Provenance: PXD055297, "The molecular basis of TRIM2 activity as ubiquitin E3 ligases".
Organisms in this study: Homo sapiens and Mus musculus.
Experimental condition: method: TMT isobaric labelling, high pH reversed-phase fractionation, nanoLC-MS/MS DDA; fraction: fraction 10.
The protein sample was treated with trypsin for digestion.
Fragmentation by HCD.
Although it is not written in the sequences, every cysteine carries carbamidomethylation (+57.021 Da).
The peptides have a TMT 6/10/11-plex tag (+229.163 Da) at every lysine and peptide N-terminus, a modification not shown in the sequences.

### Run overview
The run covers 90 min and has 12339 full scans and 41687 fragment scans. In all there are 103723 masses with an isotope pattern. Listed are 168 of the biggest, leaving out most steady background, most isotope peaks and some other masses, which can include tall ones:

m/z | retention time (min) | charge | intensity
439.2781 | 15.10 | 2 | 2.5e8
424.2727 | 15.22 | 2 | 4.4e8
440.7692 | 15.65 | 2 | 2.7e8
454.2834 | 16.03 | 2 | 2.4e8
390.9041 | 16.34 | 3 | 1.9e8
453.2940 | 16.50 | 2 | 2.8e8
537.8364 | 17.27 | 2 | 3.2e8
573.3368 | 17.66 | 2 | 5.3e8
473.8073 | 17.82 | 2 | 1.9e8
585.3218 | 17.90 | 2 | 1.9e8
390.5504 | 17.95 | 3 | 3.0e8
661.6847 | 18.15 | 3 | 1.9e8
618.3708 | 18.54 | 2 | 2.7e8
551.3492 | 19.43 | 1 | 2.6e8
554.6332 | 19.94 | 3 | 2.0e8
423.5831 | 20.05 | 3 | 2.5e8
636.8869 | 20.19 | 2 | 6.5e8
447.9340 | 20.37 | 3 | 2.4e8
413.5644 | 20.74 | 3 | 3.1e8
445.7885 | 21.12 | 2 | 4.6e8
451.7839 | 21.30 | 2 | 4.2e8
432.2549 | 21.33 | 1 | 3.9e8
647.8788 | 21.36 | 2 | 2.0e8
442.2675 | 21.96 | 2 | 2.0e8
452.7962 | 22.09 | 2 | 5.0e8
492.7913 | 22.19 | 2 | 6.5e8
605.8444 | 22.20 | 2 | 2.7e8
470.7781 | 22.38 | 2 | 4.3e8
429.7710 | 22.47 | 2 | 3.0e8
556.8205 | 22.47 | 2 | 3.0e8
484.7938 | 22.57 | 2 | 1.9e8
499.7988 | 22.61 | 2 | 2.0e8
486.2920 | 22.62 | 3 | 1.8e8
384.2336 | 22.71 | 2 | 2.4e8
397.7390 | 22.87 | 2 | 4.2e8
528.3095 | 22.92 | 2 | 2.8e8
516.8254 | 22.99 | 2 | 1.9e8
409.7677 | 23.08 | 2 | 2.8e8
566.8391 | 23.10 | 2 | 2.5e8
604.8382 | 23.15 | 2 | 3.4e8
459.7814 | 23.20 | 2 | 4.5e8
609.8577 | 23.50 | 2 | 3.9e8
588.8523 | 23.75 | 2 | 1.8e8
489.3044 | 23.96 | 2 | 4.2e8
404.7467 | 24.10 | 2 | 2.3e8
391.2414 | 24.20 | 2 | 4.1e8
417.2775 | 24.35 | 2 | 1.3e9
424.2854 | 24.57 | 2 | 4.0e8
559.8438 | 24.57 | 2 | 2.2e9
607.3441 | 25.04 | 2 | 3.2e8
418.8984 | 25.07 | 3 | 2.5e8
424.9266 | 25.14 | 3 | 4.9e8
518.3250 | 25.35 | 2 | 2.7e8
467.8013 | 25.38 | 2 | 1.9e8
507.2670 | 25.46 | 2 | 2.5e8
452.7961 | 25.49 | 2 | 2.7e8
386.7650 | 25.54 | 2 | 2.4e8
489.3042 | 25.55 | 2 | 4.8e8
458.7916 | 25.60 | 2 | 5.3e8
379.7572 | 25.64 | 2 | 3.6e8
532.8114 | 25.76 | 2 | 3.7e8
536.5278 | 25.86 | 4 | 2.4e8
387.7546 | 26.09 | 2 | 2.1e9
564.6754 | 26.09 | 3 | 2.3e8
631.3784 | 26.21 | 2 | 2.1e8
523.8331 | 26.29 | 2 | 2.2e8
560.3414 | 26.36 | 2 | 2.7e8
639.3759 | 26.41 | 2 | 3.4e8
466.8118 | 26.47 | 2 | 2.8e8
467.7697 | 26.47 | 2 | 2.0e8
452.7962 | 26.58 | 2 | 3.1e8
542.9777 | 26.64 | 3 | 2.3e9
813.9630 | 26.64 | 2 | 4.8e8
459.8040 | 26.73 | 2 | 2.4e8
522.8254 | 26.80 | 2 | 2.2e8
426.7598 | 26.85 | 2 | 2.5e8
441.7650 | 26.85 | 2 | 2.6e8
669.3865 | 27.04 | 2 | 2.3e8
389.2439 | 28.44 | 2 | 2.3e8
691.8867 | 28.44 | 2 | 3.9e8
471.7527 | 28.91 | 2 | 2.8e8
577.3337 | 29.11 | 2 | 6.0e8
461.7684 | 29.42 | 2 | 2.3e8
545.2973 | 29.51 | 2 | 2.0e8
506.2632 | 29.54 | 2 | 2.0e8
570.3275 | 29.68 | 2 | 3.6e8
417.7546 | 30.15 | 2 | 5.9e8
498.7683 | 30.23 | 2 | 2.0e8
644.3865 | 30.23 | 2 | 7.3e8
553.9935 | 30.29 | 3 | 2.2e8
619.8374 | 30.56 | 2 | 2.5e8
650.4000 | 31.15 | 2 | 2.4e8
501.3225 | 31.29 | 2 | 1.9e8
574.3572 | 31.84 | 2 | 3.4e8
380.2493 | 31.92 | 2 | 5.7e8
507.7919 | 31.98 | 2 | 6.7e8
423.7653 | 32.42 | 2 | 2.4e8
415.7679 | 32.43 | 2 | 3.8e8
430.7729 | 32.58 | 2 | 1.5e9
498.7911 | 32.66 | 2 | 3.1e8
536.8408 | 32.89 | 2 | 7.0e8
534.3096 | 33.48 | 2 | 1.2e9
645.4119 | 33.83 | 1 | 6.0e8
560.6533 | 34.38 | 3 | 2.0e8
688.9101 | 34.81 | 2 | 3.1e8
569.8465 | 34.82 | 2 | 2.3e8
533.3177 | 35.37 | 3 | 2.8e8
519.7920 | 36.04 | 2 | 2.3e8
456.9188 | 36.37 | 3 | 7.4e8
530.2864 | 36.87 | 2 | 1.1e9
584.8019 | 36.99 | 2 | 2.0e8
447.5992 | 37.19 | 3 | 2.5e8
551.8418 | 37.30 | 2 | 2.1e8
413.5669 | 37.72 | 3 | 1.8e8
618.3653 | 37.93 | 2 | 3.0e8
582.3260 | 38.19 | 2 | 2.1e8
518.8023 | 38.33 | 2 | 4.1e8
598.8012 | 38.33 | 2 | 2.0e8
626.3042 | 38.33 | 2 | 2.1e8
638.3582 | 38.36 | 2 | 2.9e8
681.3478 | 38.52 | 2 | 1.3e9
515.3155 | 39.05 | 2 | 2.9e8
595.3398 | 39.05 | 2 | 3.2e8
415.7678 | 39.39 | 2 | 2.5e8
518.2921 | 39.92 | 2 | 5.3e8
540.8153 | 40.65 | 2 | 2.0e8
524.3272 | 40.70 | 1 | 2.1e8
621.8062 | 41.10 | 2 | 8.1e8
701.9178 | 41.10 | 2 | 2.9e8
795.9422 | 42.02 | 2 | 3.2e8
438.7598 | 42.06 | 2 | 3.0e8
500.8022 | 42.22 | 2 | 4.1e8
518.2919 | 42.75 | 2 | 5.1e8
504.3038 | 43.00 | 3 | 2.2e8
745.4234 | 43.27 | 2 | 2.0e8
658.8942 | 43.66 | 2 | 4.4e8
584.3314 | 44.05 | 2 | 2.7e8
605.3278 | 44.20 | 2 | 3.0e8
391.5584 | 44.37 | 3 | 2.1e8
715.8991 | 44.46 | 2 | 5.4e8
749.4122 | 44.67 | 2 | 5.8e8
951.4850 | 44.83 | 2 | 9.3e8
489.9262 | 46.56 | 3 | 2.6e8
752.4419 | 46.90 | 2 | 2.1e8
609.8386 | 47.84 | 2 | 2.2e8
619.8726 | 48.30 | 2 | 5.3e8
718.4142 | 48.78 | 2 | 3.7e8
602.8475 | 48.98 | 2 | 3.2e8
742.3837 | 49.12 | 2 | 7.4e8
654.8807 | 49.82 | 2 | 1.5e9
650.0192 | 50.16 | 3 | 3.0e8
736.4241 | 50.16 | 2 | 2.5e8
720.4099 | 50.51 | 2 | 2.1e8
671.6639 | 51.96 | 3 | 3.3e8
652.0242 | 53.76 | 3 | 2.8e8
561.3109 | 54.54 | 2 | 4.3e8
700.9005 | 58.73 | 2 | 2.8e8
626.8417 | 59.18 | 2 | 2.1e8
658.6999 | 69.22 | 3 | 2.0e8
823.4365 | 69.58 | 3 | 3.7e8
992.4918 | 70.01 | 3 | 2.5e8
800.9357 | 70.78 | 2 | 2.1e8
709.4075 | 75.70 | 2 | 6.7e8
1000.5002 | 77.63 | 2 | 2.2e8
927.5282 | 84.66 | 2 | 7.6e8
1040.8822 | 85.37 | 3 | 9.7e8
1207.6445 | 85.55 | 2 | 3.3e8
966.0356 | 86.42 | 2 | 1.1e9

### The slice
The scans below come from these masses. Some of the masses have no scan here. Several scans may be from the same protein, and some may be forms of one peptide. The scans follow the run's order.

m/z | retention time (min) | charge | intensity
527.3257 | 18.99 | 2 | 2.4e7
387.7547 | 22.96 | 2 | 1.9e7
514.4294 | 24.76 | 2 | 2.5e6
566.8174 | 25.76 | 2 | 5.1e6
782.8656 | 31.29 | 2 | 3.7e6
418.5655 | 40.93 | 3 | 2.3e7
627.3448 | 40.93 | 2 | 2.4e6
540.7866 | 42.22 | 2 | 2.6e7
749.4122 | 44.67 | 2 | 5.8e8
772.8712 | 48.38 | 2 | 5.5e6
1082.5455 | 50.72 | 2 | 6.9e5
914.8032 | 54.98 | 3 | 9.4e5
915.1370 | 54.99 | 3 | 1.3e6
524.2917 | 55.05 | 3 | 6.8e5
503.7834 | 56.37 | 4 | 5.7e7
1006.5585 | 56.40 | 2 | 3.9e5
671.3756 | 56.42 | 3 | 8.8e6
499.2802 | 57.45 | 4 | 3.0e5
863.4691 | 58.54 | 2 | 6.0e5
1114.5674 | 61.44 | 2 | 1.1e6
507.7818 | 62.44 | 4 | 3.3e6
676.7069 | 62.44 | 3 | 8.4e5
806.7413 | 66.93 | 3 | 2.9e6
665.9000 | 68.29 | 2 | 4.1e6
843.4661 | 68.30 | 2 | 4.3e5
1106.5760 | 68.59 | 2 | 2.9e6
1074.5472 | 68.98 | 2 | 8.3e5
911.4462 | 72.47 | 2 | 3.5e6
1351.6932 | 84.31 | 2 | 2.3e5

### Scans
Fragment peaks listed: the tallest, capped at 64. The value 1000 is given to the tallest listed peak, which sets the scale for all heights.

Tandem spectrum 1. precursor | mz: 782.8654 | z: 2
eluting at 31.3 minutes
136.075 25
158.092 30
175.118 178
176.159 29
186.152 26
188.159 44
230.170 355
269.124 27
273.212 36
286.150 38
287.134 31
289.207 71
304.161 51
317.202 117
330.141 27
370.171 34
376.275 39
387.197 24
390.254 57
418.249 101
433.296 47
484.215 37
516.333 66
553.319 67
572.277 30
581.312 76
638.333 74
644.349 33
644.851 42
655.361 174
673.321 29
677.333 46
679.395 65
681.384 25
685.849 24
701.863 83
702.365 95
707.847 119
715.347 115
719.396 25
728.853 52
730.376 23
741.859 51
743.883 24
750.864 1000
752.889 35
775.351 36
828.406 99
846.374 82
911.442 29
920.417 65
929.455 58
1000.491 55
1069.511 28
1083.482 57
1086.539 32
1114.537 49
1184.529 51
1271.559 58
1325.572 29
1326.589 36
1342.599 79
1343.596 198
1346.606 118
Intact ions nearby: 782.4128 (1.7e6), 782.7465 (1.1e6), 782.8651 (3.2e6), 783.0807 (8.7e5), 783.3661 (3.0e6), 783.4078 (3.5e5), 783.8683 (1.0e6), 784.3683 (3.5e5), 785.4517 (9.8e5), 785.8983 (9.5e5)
Match: STYGW[+3.9949]TANM[+15.9949]ER (prob. 90%)
Assignments:
y1+ 175.118
y2+ 304.161
b1+ 317.202
b2+ 418.249
b3+ 581.312
b4+ 638.333
b5+ 828.406
b6+ 929.455
b7+ 1000.491
b8+ 1114.537
y1-NH3+ 158.092
y2-H2O+ 286.150
y2-NH3+ 287.134
y3-CH4SO+ 387.197
y5-CH4SO+ 572.277
y6-CH4SO+ 673.321
y8-CH4SO+ 920.417
y9-CH4SO+ 1083.482
y10-CH4SO+ 1184.529
b6-H2O+ 911.442
a1+ 289.207
a2+ 390.254
a3+ 553.319
a8+ 1086.539
precursor-CH4SO++ 750.864
immonium Y 136.075
cleaved tag 230.170

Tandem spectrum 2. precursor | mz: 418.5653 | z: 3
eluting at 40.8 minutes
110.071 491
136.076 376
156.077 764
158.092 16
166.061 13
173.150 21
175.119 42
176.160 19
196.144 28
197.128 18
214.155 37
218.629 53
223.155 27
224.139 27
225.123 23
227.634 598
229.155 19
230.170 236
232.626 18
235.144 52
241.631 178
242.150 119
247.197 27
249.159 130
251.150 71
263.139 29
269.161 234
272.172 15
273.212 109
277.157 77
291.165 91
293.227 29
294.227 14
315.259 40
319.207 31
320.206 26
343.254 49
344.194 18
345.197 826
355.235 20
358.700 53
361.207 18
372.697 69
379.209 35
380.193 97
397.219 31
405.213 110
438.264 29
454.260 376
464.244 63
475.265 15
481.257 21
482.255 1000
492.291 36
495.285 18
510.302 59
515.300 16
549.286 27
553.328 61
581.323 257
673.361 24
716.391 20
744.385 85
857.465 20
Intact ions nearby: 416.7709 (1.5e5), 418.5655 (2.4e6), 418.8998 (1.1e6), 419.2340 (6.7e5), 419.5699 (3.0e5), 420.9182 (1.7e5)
Match: DHVYLQLH (prob. 99%)
Assignments:
y1+ 156.077
y2+ 269.161
y3+ 397.219
y4+ 510.302
y5+ 673.361
b1+ 345.197
b2+ 482.255
b2++ 241.631
b3+ 581.323
b3++ 291.165
b4+ 744.385
b4++ 372.697
b5+ 857.465
y2-H2O+ 251.150
y3-H2O+ 379.209
y3-NH3+ 380.193
y4-H2O+ 492.291
b2-H2O+ 464.244
b2-H2O++ 232.626
a2+ 454.260
a3+ 553.328
a4+ 716.391
int. LQ-CO 214.155
int. VY-CO 235.144
int. LQ 242.150
int. VY 263.139
int. LQL 355.235
int. YLQ 405.213
immonium H 110.071
immonium Y 136.076
cleaved tag 230.170

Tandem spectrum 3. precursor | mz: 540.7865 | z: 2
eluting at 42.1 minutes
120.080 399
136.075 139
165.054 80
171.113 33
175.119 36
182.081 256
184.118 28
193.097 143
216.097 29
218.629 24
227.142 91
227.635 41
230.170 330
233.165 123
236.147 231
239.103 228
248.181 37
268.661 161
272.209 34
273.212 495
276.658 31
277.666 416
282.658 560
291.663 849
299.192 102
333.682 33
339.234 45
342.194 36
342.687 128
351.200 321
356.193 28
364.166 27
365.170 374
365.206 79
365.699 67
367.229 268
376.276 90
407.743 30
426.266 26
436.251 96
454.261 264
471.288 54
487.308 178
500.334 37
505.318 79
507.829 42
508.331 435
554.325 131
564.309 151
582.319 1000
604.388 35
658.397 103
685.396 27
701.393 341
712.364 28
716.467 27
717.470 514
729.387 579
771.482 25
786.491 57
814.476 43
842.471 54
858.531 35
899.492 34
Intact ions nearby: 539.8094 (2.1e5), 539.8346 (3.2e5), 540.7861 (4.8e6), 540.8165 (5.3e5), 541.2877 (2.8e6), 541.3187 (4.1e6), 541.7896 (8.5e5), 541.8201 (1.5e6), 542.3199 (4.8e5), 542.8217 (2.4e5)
Match: HSQFIGY (prob. 75%) or HSQFLGY (prob. 25%)
Mass alone cannot separate the I and L versions.
Assignments (best match):
y1+ 182.081
y2+ 239.103
b1+ 367.229
b2+ 454.261
b3+ 582.319
b4+ 729.387
b5+ 842.471
b6+ 899.492
b2-H2O+ 436.251
b3-H2O+ 564.309
b4-NH3+ 712.364
b4-H2O++ 356.193
a1+ 339.234
a2+ 426.266
a3+ 554.325
a4+ 701.393
a5+ 814.476
immonium F 120.080
immonium Y 136.075
cleaved tag 230.170

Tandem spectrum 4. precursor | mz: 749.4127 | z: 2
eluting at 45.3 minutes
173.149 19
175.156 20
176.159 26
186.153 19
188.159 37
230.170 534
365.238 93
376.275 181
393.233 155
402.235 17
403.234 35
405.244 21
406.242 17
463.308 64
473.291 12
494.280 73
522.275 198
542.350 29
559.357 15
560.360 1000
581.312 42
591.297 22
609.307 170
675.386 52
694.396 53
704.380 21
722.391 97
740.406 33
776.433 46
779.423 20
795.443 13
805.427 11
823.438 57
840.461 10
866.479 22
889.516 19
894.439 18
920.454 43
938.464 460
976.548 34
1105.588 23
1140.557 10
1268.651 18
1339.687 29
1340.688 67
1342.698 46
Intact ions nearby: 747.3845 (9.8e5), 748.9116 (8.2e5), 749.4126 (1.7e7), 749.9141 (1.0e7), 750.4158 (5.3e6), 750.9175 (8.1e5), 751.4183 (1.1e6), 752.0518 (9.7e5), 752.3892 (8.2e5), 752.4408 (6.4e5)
Match: YESLTDPSK (prob. 99%)
Assignments:
y1+ 376.275
y2+ 463.308
y3+ 560.360
y4+ 675.386
y5+ 776.433
y6+ 889.516
y7+ 976.548
y8+ 1105.588
b1+ 393.233
b2+ 522.275
b3+ 609.307
b4+ 722.391
b5+ 823.438
b6+ 938.464
y3-H2O+ 542.350
b3-H2O+ 591.297
b4-H2O+ 704.380
b5-H2O+ 805.427
b6-H2O+ 920.454
a1+ 365.238
a2+ 494.280
a3+ 581.312
a4+ 694.396
a5+ 795.443
precursor-H2O++ 740.406
cleaved tag 230.170

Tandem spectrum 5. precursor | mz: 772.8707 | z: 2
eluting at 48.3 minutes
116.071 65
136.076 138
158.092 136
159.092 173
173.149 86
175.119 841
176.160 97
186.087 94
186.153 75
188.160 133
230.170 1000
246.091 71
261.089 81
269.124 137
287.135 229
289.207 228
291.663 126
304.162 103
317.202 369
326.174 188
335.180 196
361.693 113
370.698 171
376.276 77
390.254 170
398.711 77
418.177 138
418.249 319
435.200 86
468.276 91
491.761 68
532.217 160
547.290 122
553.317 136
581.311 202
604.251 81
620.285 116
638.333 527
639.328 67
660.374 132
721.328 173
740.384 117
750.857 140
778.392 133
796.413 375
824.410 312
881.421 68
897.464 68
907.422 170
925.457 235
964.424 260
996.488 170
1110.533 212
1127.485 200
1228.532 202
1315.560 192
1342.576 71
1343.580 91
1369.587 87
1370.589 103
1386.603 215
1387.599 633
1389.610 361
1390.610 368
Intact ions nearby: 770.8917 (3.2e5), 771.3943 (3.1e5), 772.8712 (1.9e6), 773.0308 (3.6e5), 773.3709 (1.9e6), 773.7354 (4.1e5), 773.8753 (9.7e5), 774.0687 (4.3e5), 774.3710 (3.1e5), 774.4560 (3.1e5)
Compared with scan 1, this peptide measures about 19.99 Da lighter. The peaks in common include scan 1's b1+, b2+, b3+, b4+, y1+ and y2+.
Match: STYGWTANMER (prob. 99%)
Assignments:
y1+ 175.119
y2+ 304.162
y3+ 435.200
y5+ 620.285
y6+ 721.328
y7+ 907.422
y8+ 964.424
y9+ 1127.485
y10+ 1228.532
b1+ 317.202
b2+ 418.249
b3+ 581.311
b4+ 638.333
b5+ 824.410
b6+ 925.457
b7+ 996.488
b8+ 1110.533
y1-NH3+ 158.092
y2-NH3+ 287.135
y3-NH3+ 418.177
y4-NH3+ 532.217
a1+ 289.207
a2+ 390.254
a3+ 553.317
a5+ 796.413
a6+ 897.464
int. AN 186.087
int. NM 246.091
int. ME 261.089
immonium Y 136.076
immonium W 159.092
cleaved tag 230.170

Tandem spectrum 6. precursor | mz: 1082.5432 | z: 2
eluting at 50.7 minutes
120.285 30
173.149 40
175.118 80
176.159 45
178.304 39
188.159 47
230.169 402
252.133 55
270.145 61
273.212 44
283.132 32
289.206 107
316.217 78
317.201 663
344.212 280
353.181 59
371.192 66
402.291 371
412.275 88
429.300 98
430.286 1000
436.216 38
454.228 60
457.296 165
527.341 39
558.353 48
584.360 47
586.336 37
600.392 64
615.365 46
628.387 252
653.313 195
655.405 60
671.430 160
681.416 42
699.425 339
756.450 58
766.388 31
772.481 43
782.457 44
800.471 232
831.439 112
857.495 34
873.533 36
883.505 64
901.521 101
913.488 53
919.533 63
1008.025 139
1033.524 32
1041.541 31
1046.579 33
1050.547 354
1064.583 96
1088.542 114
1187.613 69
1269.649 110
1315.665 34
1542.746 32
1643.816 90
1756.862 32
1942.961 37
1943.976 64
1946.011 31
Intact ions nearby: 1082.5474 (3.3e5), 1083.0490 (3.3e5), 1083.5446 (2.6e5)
Match: NITGTDEQVQQAM[+15.9949]QSLR (prob. 99%)
Assignments:
y1+ 175.118
b1+ 344.212
b2+ 457.296
b4+ 615.365
b6+ 831.439
b8+ 1088.542
b9+ 1187.613
b10+ 1315.665
y8-CH4SO+ 913.488
y11-CH4SO+ 1269.649
y14-CH4SO+ 1542.746
a1+ 316.217
a2+ 429.300
precursor-CH4SO++ 1050.547
cleaved tag 230.169

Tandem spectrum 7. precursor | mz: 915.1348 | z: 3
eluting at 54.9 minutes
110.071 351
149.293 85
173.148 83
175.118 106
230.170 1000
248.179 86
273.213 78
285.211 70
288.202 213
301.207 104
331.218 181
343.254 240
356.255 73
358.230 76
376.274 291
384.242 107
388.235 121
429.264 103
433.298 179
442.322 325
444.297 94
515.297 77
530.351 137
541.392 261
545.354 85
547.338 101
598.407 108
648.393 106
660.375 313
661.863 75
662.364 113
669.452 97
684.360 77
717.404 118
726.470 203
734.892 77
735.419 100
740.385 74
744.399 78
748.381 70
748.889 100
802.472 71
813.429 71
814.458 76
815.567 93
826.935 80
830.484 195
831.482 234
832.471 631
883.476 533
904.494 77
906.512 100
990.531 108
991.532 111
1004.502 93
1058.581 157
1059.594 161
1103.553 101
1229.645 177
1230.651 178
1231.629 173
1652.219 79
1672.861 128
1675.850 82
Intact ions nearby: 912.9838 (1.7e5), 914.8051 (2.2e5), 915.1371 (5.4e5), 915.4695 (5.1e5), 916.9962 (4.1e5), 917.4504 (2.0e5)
Match: TLTDGLLDGNHEQESAPSTNGK isolated at M+1 (prob. 98%)
Assignments:
y1+ 376.274
y2+ 433.298
y3+ 547.338
y4+ 648.393
y5+ 735.419
y6+ 832.471
y8+ 990.531
b1+ 331.218
b2+ 444.297
b3+ 545.354
b4+ 660.375
b5+ 717.404
b6+ 830.484
b8+ 1058.581
b10+ 1229.645
b12++ 748.381
b17++ 1004.502
y6-H2O+ 814.458
immonium H 110.071
cleaved tag 230.170
b12++ 13C 748.889
b6+ 13C 831.482
y8+ 13C 991.532
b10+ 13C 1230.651

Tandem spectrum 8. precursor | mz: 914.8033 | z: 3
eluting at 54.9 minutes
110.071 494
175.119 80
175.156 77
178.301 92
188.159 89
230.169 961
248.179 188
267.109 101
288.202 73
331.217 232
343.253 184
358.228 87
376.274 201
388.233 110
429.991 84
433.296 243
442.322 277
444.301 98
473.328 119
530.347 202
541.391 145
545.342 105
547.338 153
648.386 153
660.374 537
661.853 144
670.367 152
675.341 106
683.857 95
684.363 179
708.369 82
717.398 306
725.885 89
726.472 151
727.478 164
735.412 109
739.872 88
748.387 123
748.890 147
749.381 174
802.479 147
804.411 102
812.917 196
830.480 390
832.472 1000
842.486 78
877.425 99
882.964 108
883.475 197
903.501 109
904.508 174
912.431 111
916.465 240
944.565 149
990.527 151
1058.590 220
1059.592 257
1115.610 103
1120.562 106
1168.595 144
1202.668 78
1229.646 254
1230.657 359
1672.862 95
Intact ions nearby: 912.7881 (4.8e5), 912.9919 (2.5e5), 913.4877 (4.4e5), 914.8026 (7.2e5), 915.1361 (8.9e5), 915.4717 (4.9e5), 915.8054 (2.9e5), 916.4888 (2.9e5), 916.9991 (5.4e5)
Match: TLTDGLLDGNHEQESAPSTNGK (prob. 99%)
Assignments:
y1+ 376.274
y2+ 433.296
y3+ 547.338
y4+ 648.386
y5+ 735.412
y6+ 832.472
y7+ 903.501
b1+ 331.217
b2+ 444.301
b3+ 545.342
b4+ 660.374
b5+ 717.398
b6+ 830.480
b8+ 1058.590
b9+ 1115.610
b10+ 1229.646
b11++ 683.857
b12++ 748.387
b11-NH3++ 675.341
b12-NH3++ 739.872
a6+ 802.479
int. HE 267.109
immonium H 110.071
cleaved tag 230.169
b12++ 13C 748.890
b8+ 13C 1059.592
b10+ 13C 1230.657

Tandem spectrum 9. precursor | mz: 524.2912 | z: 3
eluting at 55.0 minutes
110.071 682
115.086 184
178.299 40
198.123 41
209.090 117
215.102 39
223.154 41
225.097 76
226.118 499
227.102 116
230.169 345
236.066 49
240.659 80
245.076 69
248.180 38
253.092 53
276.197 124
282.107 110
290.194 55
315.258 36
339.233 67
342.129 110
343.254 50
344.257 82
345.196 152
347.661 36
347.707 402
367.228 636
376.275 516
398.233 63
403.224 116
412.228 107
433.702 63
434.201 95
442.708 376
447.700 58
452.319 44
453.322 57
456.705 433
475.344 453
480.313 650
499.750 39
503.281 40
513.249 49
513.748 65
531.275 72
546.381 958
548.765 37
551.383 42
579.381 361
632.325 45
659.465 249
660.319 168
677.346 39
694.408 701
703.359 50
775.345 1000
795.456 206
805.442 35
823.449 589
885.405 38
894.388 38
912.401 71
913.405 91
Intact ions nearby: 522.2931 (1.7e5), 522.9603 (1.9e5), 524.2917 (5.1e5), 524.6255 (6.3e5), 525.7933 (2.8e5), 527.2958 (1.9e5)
Match: DWEDHLAVK (prob. 99%)
Assignments:
y1+ 376.275
y2+ 475.344
y3+ 546.381
y4+ 659.465
b1+ 345.196
b2+ 531.275
b3+ 660.319
b4+ 775.345
b5+ 912.401
b5++ 456.705
b6++ 513.249
b7++ 548.765
b5-H2O+ 894.388
b5-H2O++ 447.700
a2+ 503.281
a3+ 632.325
int. DH-CO 225.097
int. ED 245.076
int. DH 253.092
immonium H 110.071
cleaved tag 230.169

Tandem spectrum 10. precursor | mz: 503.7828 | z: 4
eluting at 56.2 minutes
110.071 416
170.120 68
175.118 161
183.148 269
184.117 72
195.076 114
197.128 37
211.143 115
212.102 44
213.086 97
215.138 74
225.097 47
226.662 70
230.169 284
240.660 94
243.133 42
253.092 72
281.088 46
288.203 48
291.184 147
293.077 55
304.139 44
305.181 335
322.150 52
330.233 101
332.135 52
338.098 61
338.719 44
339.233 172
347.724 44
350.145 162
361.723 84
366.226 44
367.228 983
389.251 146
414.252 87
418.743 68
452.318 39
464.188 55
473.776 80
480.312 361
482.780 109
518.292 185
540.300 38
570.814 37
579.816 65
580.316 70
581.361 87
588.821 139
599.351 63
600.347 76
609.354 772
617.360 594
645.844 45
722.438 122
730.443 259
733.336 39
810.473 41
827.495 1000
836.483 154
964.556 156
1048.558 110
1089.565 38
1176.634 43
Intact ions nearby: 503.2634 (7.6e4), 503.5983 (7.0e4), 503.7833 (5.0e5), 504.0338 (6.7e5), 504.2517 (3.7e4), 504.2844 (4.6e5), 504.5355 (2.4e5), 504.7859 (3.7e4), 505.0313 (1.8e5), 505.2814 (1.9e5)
Match: HLEINPDHPIVETLR (prob. 99%)
Assignments:
y1+ 175.118
y2+ 288.203
y3+ 389.251
y4+ 518.292
y5+ 617.360
y6+ 730.443
y7+ 827.495
y7++ 414.252
y8+ 964.556
y8++ 482.780
y9++ 540.300
y10+ 1176.634
y10++ 588.821
y11++ 645.844
b1+ 367.228
b1++ 184.117
b2+ 480.312
b2++ 240.660
b3+ 609.354
b3++ 305.181
b4+ 722.438
b4++ 361.723
b5+ 836.483
b5++ 418.743
b7+ 1048.558
y5-H2O+ 599.351
y7-NH3+ 810.473
y8-H2O++ 473.776
y10-H2O++ 579.816
a1+ 339.233
a2+ 452.318
a3+ 581.361
int. PI-CO 183.148
int. TL-H2O 197.128
int. PI 211.143
int. NP 212.102
int. PD 213.086
int. TL 215.138
int. DH-CO 225.097
int. LE 243.133
int. DH 253.092
int. PDH 350.145
int. NPDH 464.188
immonium H 110.071
cleaved tag 230.169
y10-H2O++ 13C 580.316

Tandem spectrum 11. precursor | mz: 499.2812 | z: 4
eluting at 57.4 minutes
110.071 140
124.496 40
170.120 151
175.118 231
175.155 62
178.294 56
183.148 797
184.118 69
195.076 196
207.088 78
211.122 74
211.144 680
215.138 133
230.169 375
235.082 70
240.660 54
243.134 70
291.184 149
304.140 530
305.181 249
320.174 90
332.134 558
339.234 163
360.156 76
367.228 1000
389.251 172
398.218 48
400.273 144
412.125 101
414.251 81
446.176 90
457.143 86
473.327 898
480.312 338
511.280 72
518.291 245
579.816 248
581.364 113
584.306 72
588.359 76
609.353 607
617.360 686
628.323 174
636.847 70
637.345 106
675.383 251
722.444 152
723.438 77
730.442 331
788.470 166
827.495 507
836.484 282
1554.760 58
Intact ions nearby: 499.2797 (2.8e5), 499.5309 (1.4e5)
Relative to scan 10, the neutral mass is about 18.01 Da lighter. Shared peaks include that scan's b5+, y1+, y3+, y4+, y5+, y6+, y7+ and y7++. Shifted by that mass, divided by the ion's charge: that scan's y10++ to 579.816.
Match: HLEINPD[-18.0106]HPIVETLR (prob. 85%)
Assignments:
y1+ 175.118
y3+ 389.251
y4+ 518.291
y5+ 617.360
y6+ 730.442
y7+ 827.495
y7++ 414.251
y10++ 579.816
b1+ 367.228
b1++ 184.118
b2+ 480.312
b2++ 240.660
b3+ 609.353
b3++ 305.181
b4+ 722.444
b5+ 836.484
b8++ 584.306
y11-NH3++ 628.323
a1+ 339.234
a3+ 581.364
int. PI-CO 183.148
int. PD[-18.0106] 195.076
int. D[-18.0106]H-CO 207.088
int. PI 211.144
int. TL 215.138
int. D[-18.0106]H 235.082
int. LE 243.134
int. PD[-18.0106]H 332.134
int. NPD[-18.0106]H 446.176
immonium H 110.071
cleaved tag 230.169

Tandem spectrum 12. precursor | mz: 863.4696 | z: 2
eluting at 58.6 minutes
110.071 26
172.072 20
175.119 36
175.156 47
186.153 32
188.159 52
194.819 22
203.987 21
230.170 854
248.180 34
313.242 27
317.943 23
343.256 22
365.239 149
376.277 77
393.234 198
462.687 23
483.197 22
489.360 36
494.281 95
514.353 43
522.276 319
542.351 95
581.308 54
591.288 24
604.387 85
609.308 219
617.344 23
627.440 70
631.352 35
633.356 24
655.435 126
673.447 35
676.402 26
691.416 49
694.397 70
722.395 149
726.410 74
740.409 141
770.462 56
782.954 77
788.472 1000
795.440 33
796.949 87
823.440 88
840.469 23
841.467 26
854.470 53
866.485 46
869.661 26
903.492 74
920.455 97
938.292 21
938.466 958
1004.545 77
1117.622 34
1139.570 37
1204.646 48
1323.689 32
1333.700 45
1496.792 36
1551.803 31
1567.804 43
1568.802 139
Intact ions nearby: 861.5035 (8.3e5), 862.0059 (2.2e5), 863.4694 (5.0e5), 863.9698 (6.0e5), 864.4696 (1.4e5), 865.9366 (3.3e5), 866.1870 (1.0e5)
Relative to scan 4, this peptide measures about 228.11 Da heavier. Shared peaks include that scan's b1+, b2+, b3+, b4+, b5+ and b6+. Moved by the same mass: that scan's y1+ to 604.387 (y3+ here), y2+ to 691.416 (y4+ here), y3+ to 788.472 (y5+ here), y4+ to 903.492 (y6+ here), y5+ to 1004.545 (y7+ here).
Match: YESLTDPSKLD (prob. 99%)
Assignments:
y3+ 604.387
y4+ 691.416
y5+ 788.472
y6+ 903.492
y7+ 1004.545
y8+ 1117.622
y10+ 1333.700
b1+ 393.234
b2+ 522.276
b3+ 609.308
b4+ 722.395
b5+ 823.440
b6+ 938.466
b9++ 740.409
b10++ 796.949
y5-H2O+ 770.462
b6-H2O+ 920.455
a1+ 365.239
a2+ 494.281
a3+ 581.308
a4+ 694.397
a5+ 795.440
precursor-H2O++ 854.470
int. PSK 542.351
int. PSKL 655.435
cleaved tag 230.170

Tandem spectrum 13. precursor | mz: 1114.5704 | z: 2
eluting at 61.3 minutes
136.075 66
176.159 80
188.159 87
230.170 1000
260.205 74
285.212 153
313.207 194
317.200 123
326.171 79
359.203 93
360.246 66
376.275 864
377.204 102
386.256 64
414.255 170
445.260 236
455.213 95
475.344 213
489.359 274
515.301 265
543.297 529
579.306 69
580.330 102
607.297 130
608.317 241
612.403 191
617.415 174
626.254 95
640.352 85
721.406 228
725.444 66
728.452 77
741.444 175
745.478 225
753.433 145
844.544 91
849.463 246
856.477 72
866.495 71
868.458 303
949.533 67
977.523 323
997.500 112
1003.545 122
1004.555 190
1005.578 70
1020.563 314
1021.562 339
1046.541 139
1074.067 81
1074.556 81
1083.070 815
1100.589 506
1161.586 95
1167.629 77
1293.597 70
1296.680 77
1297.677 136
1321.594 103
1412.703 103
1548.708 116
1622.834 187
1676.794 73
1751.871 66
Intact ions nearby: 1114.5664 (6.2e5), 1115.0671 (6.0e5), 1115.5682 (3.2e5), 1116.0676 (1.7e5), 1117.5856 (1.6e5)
Match: M[+15.9949]TEPIDEYCVQQLK (prob. 99%)
Assignments:
y1+ 376.275
y2+ 489.359
y3+ 617.415
y4+ 745.478
y5+ 844.544
y7+ 1167.629
y8+ 1296.680
b1+ 377.204
b3+ 607.297
y4-NH3+ 728.452
b2-CH4SO+ 414.255
b3-CH4SO+ 543.297
b4-CH4SO+ 640.352
b5-CH4SO+ 753.433
b6-CH4SO+ 868.458
b7-CH4SO+ 997.500
a3+ 579.306
immonium Y 136.075
cleaved tag 230.170

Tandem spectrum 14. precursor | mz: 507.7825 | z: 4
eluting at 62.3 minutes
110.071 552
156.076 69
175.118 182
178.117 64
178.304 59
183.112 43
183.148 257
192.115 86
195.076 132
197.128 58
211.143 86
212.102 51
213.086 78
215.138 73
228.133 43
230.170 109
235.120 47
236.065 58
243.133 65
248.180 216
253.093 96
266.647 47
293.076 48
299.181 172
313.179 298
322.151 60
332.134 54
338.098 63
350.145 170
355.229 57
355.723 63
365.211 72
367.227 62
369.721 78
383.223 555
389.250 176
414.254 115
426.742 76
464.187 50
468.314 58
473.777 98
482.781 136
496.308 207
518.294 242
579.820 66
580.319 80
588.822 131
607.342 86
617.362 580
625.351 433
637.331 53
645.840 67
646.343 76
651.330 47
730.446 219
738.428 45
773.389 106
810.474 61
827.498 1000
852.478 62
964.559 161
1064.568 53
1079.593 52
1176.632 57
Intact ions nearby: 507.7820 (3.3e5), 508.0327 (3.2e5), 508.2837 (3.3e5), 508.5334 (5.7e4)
Compared with scan 10, this peptide measures about 16.00 Da heavier. The peaks in common include that scan's y6+, y7+, y7++, y8+, y8++, y10+, y10++ and y11++. Moved by the same mass, divided by the ion's charge: that scan's b1+ to 383.223, b1++ to 192.115, b2+ to 496.308, b3+ to 625.351, b3++ to 313.179.
Match: H[+15.9949]LEINPDHPIVETLR (prob. 90%)
Assignments:
y1+ 175.118
y3+ 389.250
y4+ 518.294
y5+ 617.362
y6+ 730.446
y7+ 827.498
y7++ 414.254
y8+ 964.559
y8++ 482.781
y9+ 1079.593
y10+ 1176.632
y10++ 588.822
y11++ 645.840
b1+ 383.223
b1++ 192.115
b2+ 496.308
b3+ 625.351
b3++ 313.179
b4+ 738.428
b4++ 369.721
b5+ 852.478
b5++ 426.742
b7+ 1064.568
y7-NH3+ 810.474
y8-H2O++ 473.777
y10-H2O++ 579.820
y11-NH3++ 637.331
b3-H2O+ 607.342
a1+ 355.229
a2+ 468.314
int. PI-CO 183.148
int. TL-H2O 197.128
int. PI 211.143
int. NP 212.102
int. PD 213.086
int. TL 215.138
int. IN 228.133
int. HP 235.120
int. LE 243.133
int. DH 253.093
int. PDH 350.145
int. NPDH 464.187
immonium H 110.071
cleaved tag 230.170
y10-H2O++ 13C 580.319
y11++ 13C 646.343

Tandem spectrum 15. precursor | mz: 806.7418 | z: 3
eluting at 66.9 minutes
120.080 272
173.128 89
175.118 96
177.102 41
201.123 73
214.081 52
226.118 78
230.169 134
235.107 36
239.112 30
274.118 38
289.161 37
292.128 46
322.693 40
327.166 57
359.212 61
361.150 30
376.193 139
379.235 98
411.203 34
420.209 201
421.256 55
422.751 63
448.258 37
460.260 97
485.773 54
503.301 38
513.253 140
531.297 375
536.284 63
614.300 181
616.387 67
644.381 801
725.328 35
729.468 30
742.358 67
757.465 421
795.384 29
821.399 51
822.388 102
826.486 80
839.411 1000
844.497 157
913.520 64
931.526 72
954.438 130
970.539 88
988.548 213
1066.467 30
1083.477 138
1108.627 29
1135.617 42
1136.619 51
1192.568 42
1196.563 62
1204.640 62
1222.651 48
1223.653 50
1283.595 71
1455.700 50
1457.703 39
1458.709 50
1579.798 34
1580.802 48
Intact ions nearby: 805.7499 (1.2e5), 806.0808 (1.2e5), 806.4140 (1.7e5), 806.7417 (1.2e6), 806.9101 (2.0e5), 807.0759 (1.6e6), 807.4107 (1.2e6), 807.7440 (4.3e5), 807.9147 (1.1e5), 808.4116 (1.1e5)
Match: ETALLSSGFSLEDPQTHSNR (prob. 99%)
Assignments:
y1+ 175.118
y2+ 289.161
y3+ 376.193
y4+ 513.253
y5+ 614.300
y6+ 742.358
y7+ 839.411
y7++ 420.209
y8+ 954.438
y9+ 1083.477
y10+ 1196.563
y11+ 1283.595
b1+ 359.212
b2+ 460.260
b3+ 531.297
b4+ 644.381
b5+ 757.465
b6+ 844.497
b7+ 931.526
b8+ 988.548
b9+ 1135.617
b10+ 1222.651
b13+ 1579.798
y6-NH3+ 725.328
y7-H2O+ 821.399
y7-NH3+ 822.388
y7-H2O++ 411.203
b6-H2O+ 826.486
b7-H2O+ 913.520
b8-H2O+ 970.539
b10-H2O+ 1204.640
a3+ 503.301
a4+ 616.387
a5+ 729.468
int. LS-CO 173.128
int. LS 201.123
int. PQ 226.118
int. FS 235.107
int. TH 239.112
int. SGF-H2O 274.118
int. SGF 292.128
int. PQT 327.166
immonium F 120.080
cleaved tag 230.169
b9+ 13C 1136.619
b10+ 13C 1223.653
b13+ 13C 1580.802

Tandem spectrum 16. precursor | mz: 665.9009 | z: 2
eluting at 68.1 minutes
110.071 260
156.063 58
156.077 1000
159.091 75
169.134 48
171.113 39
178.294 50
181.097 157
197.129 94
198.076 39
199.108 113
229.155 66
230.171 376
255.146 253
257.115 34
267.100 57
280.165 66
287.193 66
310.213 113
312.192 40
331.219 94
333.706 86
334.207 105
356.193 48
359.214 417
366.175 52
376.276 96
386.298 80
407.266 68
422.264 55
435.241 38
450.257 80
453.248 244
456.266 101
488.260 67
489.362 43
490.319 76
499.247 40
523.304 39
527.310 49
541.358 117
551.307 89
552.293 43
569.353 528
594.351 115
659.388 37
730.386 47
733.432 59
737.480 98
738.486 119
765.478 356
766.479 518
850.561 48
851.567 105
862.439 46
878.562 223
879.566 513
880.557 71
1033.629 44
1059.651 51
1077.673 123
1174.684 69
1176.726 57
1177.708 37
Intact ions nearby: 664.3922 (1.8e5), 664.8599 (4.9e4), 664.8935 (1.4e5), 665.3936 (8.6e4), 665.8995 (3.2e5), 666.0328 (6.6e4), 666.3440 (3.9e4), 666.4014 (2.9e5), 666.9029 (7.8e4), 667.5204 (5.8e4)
Match: EPIPVLPTVH (prob. 99%)
Assignments:
y1+ 156.077
y2+ 255.146
y3+ 356.193
y4+ 453.248
b1+ 359.214
b2+ 456.266
b3+ 569.353
b5+ 765.478
b6+ 878.562
y4-H2O+ 435.241
a1+ 331.219
a3+ 541.358
a5+ 737.480
a6+ 850.561
int. PV-CO 169.134
int. PT-CO 171.113
int. PT-H2O 181.097
int. PV 197.129
int. PT 199.108
int. IPV 310.213
int. LPT 312.192
int. PIPV 407.266
immonium H 110.071
cleaved tag 230.171

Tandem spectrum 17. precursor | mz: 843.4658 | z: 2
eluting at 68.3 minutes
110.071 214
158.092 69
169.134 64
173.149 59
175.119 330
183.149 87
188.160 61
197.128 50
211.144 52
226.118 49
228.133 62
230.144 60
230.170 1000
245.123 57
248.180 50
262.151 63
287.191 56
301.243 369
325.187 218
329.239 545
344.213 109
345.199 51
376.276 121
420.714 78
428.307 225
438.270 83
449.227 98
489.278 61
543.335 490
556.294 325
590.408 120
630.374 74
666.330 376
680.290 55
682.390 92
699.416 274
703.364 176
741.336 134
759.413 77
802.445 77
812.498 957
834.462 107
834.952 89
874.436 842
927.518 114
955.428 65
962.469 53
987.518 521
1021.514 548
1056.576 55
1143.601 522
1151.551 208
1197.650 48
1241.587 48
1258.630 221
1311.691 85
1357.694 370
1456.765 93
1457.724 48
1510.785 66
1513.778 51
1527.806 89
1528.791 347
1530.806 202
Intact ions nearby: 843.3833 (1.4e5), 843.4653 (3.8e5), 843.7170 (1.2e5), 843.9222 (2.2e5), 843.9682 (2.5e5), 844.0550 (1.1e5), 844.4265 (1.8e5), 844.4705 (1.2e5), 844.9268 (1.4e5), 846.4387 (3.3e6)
Match: VVDSEDLPLNISR (prob. 85%) or VVDSEDIPLNLSR (prob. 15%)
Mass alone cannot separate the I and L versions.
Assignments (best match):
y1+ 175.119
y2+ 262.151
y4+ 489.278
y6+ 699.416
y7+ 812.498
y8+ 927.518
y9+ 1056.576
y10+ 1143.601
y11+ 1258.630
y12+ 1357.694
b1+ 329.239
b2+ 428.307
b3+ 543.335
b4+ 630.374
b5+ 759.413
b6+ 874.436
b7+ 987.518
b9+ 1197.650
b10+ 1311.691
y1-NH3+ 158.092
y2-NH3+ 245.123
y6-NH3+ 682.390
y11-NH3+ 1241.587
a1+ 301.243
precursor-H2O++ 834.462
precursor-NH3++ 834.952
int. LP-CO 183.149
int. LP 211.144
int. LN 228.133
int. PLN 325.187
int. LPLN 438.270
cleaved tag 230.170

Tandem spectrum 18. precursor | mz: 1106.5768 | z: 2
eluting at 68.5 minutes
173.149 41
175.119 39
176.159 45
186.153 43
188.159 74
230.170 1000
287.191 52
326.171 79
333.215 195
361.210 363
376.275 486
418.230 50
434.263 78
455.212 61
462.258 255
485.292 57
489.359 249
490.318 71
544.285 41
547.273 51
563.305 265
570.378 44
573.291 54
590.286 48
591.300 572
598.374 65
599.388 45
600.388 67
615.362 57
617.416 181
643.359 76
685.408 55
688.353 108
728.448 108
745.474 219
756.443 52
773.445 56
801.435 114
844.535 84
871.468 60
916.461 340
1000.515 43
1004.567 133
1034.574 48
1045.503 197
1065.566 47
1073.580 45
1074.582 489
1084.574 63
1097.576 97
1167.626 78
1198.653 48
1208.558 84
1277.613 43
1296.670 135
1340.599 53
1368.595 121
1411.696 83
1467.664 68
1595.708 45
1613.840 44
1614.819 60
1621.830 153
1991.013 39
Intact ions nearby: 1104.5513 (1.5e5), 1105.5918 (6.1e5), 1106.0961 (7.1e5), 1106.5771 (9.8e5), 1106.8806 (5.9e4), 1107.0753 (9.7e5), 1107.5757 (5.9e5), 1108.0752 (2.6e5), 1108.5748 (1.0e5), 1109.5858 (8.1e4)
Relative to scan 13, the neutral mass is about 15.99 Da lighter. Recurring here: scan 13's y1+, y2+, y3+, y4+, y5+, y7+ and y8+. Shifted by that mass: scan 13's b1+ to 361.210, b3+ to 591.300.
Match: MTEPIDEYCVQQLK (prob. 99%)
Assignments:
y1+ 376.275
y2+ 489.359
y3+ 617.416
y4+ 745.474
y5+ 844.535
y6+ 1004.567
y7+ 1167.626
y8+ 1296.670
y9+ 1411.696
y11+ 1621.830
b1+ 361.210
b2+ 462.258
b3+ 591.300
b4+ 688.353
b5+ 801.435
b6+ 916.461
b7+ 1045.503
b8+ 1208.558
b9+ 1368.595
b10+ 1467.664
b11+ 1595.708
y3-NH3+ 600.388
y4-NH3+ 728.448
b3-H2O+ 573.291
a1+ 333.215
a2+ 434.263
a3+ 563.305
a5+ 773.445
a9+ 1340.599
precursor-H2O++ 1097.576
int. PID 326.171
int. EPID 455.212
cleaved tag 230.170

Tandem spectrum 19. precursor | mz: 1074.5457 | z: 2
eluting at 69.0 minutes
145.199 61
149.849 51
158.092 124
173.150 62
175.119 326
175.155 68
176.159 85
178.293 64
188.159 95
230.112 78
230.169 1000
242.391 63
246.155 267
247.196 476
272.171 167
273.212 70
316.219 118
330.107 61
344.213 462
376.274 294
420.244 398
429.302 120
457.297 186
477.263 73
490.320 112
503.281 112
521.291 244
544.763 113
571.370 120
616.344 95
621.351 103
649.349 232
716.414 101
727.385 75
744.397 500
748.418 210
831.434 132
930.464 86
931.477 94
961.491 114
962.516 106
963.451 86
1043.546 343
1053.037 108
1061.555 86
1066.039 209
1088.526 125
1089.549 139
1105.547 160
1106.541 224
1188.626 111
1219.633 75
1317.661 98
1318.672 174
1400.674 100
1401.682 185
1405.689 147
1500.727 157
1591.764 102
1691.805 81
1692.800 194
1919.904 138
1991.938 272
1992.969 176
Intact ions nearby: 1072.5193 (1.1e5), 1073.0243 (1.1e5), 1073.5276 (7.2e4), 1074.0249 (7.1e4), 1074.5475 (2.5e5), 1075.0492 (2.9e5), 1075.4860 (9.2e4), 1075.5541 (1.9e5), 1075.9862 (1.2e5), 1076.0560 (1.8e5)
Compared with scan 6, the neutral mass is about 16.00 Da lighter. The peaks in common include scan 6's b1+, b2+, b6+, b8+ and y1+.
Match: NITGTDEQVQQAMQSLR (prob. 99%)
Assignments:
y1+ 175.119
y8+ 961.491
y10+ 1188.626
y11+ 1317.661
y15+ 1691.805
b1+ 344.213
b2+ 457.297
b5+ 716.414
b6+ 831.434
b8+ 1088.526
y1-NH3+ 158.092
a1+ 316.219
a2+ 429.302
precursor-NH3++ 1066.039
cleaved tag 230.169

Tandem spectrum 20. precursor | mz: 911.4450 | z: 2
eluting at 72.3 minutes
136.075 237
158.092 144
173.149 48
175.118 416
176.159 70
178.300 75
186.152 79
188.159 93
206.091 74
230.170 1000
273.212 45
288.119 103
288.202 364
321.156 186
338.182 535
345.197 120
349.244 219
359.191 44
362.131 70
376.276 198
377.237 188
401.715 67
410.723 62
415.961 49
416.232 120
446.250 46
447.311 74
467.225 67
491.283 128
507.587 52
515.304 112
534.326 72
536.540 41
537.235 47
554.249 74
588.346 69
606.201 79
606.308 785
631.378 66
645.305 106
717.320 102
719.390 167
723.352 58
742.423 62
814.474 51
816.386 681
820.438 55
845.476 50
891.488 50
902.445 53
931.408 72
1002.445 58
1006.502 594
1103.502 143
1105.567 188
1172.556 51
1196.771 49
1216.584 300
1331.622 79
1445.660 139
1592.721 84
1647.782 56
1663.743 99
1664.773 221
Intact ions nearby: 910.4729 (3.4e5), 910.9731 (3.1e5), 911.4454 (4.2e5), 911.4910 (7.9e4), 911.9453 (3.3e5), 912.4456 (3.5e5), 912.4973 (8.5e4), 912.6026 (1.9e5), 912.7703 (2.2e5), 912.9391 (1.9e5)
Match: FNDITADVYSEYR (prob. 99%)
Assignments:
y1+ 175.118
y2+ 338.182
y3+ 467.225
y4+ 554.249
y5+ 717.320
y6+ 816.386
y7+ 931.408
y8+ 1002.445
y9+ 1103.502
y10+ 1216.584
y11+ 1331.622
y12+ 1445.660
b1+ 377.237
b2+ 491.283
b3+ 606.308
b4+ 719.390
b5+ 820.438
b6+ 891.488
b7+ 1006.502
b8+ 1105.567
b12+ 1647.782
y1-NH3+ 158.092
y2-NH3+ 321.156
y4-NH3+ 537.235
a1+ 349.244
precursor-H2O++ 902.445
int. TAD 288.119
immonium Y 136.075
cleaved tag 230.170

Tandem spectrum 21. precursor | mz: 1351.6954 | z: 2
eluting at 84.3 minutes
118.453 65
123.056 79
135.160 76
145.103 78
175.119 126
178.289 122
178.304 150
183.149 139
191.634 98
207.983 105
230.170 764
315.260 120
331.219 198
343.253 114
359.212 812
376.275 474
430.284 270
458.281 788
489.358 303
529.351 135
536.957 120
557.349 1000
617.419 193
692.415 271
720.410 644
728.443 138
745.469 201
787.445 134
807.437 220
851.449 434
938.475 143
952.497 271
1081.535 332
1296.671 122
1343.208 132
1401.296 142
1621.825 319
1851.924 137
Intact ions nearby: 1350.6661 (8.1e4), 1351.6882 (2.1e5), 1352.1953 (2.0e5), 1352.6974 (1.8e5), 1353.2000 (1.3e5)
Compared with scan 18, this peptide measures about 490.24 Da heavier. The peaks in common include that scan's y1+, y2+, y3+, y4+, y8+ and y11+. Shifted by that mass: that scan's b1+ to 851.449 (b5+ here), b2+ to 952.497 (b6+ here), b3+ to 1081.535 (b7+ here).
Match: EVVYMTEPIDEYCVQQLK (prob. 99%)
Assignments:
y1+ 376.275
y2+ 489.358
y3+ 617.419
y4+ 745.469
y8+ 1296.671
y11+ 1621.825
y13+ 1851.924
b1+ 359.212
b2+ 458.281
b3+ 557.349
b4+ 720.410
b5+ 851.449
b6+ 952.497
b7+ 1081.535
y4-NH3+ 728.443
a1+ 331.219
a2+ 430.284
a3+ 529.351
a4+ 692.415
cleaved tag 230.170

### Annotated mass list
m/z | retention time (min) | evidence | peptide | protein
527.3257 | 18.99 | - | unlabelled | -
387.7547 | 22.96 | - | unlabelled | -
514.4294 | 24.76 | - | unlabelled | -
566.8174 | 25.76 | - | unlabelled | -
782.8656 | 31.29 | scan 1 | STYGW[+3.9949]TANM[+15.9949]ER | Hsp90ab1 (or a close relative)
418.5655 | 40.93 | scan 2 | DHVYLQLH | Sdha
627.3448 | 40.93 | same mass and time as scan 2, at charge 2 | DHVYLQLH | Sdha
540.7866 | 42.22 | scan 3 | HSQFIGY (I or L uncertain) | Hsp90ab1 (or a close relative)
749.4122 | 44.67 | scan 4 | YESLTDPSK | Hsp90ab1 (or a close relative)
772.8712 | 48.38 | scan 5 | STYGWTANMER | Hsp90ab1 (or a close relative)
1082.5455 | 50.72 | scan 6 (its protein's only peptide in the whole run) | NITGTDEQVQQAM[+15.9949]QSLR | Pus7 (rests on one peptide)
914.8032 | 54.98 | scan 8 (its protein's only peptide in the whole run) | TLTDGLLDGNHEQESAPSTNGK | Ppfia1 (rests on one peptide)
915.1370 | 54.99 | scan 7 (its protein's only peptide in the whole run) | TLTDGLLDGNHEQESAPSTNGK isolated at M+1 | Ppfia1 (rests on one peptide)
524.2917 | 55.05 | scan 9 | DWEDHLAVK | Hsp90ab1 (or a close relative)
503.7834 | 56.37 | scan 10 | HLEINPDHPIVETLR | Hsp90ab1
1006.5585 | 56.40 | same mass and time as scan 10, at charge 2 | HLEINPDHPIVETLR | Hsp90ab1
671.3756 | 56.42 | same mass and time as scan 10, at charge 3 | HLEINPDHPIVETLR | Hsp90ab1
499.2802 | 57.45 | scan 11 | HLEINPD[-18.0106]HPIVETLR | Hsp90ab1
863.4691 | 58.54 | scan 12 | YESLTDPSKLD | Hsp90ab1 (or a close relative)
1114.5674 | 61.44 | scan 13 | M[+15.9949]TEPIDEYCVQQLK | Hsp90ab1 (or a close relative)
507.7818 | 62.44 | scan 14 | H[+15.9949]LEINPDHPIVETLR | Hsp90ab1
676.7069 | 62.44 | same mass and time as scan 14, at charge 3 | H[+15.9949]LEINPDHPIVETLR | Hsp90ab1
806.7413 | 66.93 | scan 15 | ETALLSSGFSLEDPQTHSNR | Hsp90ab1
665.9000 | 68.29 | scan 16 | EPIPVLPTVH | Sdha
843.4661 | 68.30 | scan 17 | VVDSEDLPLNISR | Hsp90ab1 (or a close relative)
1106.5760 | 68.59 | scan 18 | MTEPIDEYCVQQLK | Hsp90ab1 (or a close relative)
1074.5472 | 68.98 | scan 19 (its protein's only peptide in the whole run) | NITGTDEQVQQAMQSLR | Pus7 (rests on one peptide)
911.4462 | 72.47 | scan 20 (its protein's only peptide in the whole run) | FNDITADVYSEYR | Tapt1 (rests on one peptide)
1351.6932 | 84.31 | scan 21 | EVVYMTEPIDEYCVQQLK | Hsp90ab1 (or a close relative)

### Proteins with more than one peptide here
- Scans 1, 3, 4, 5, 9, 10, 11, 12, 13, 14, 15, 17, 18 and 21: 10 peptides of Heat shock protein HSP 90-beta (Hsp90ab1, P11499). These scans cover residues 56-66, 205-211, 311-319, 380-392, 509-526, 594-604, 625-639 and 660-679 of its 724 residues. 8 of the peptides could also come from a close relative.
- Scans 2 and 16: 2 peptides of Succinate dehydrogenase [ubiquinone] flavoprotein subunit, mitochondrial (Sdha, Q8K2B3). These scans cover residues 362-369 and 398-407 of its 664 residues.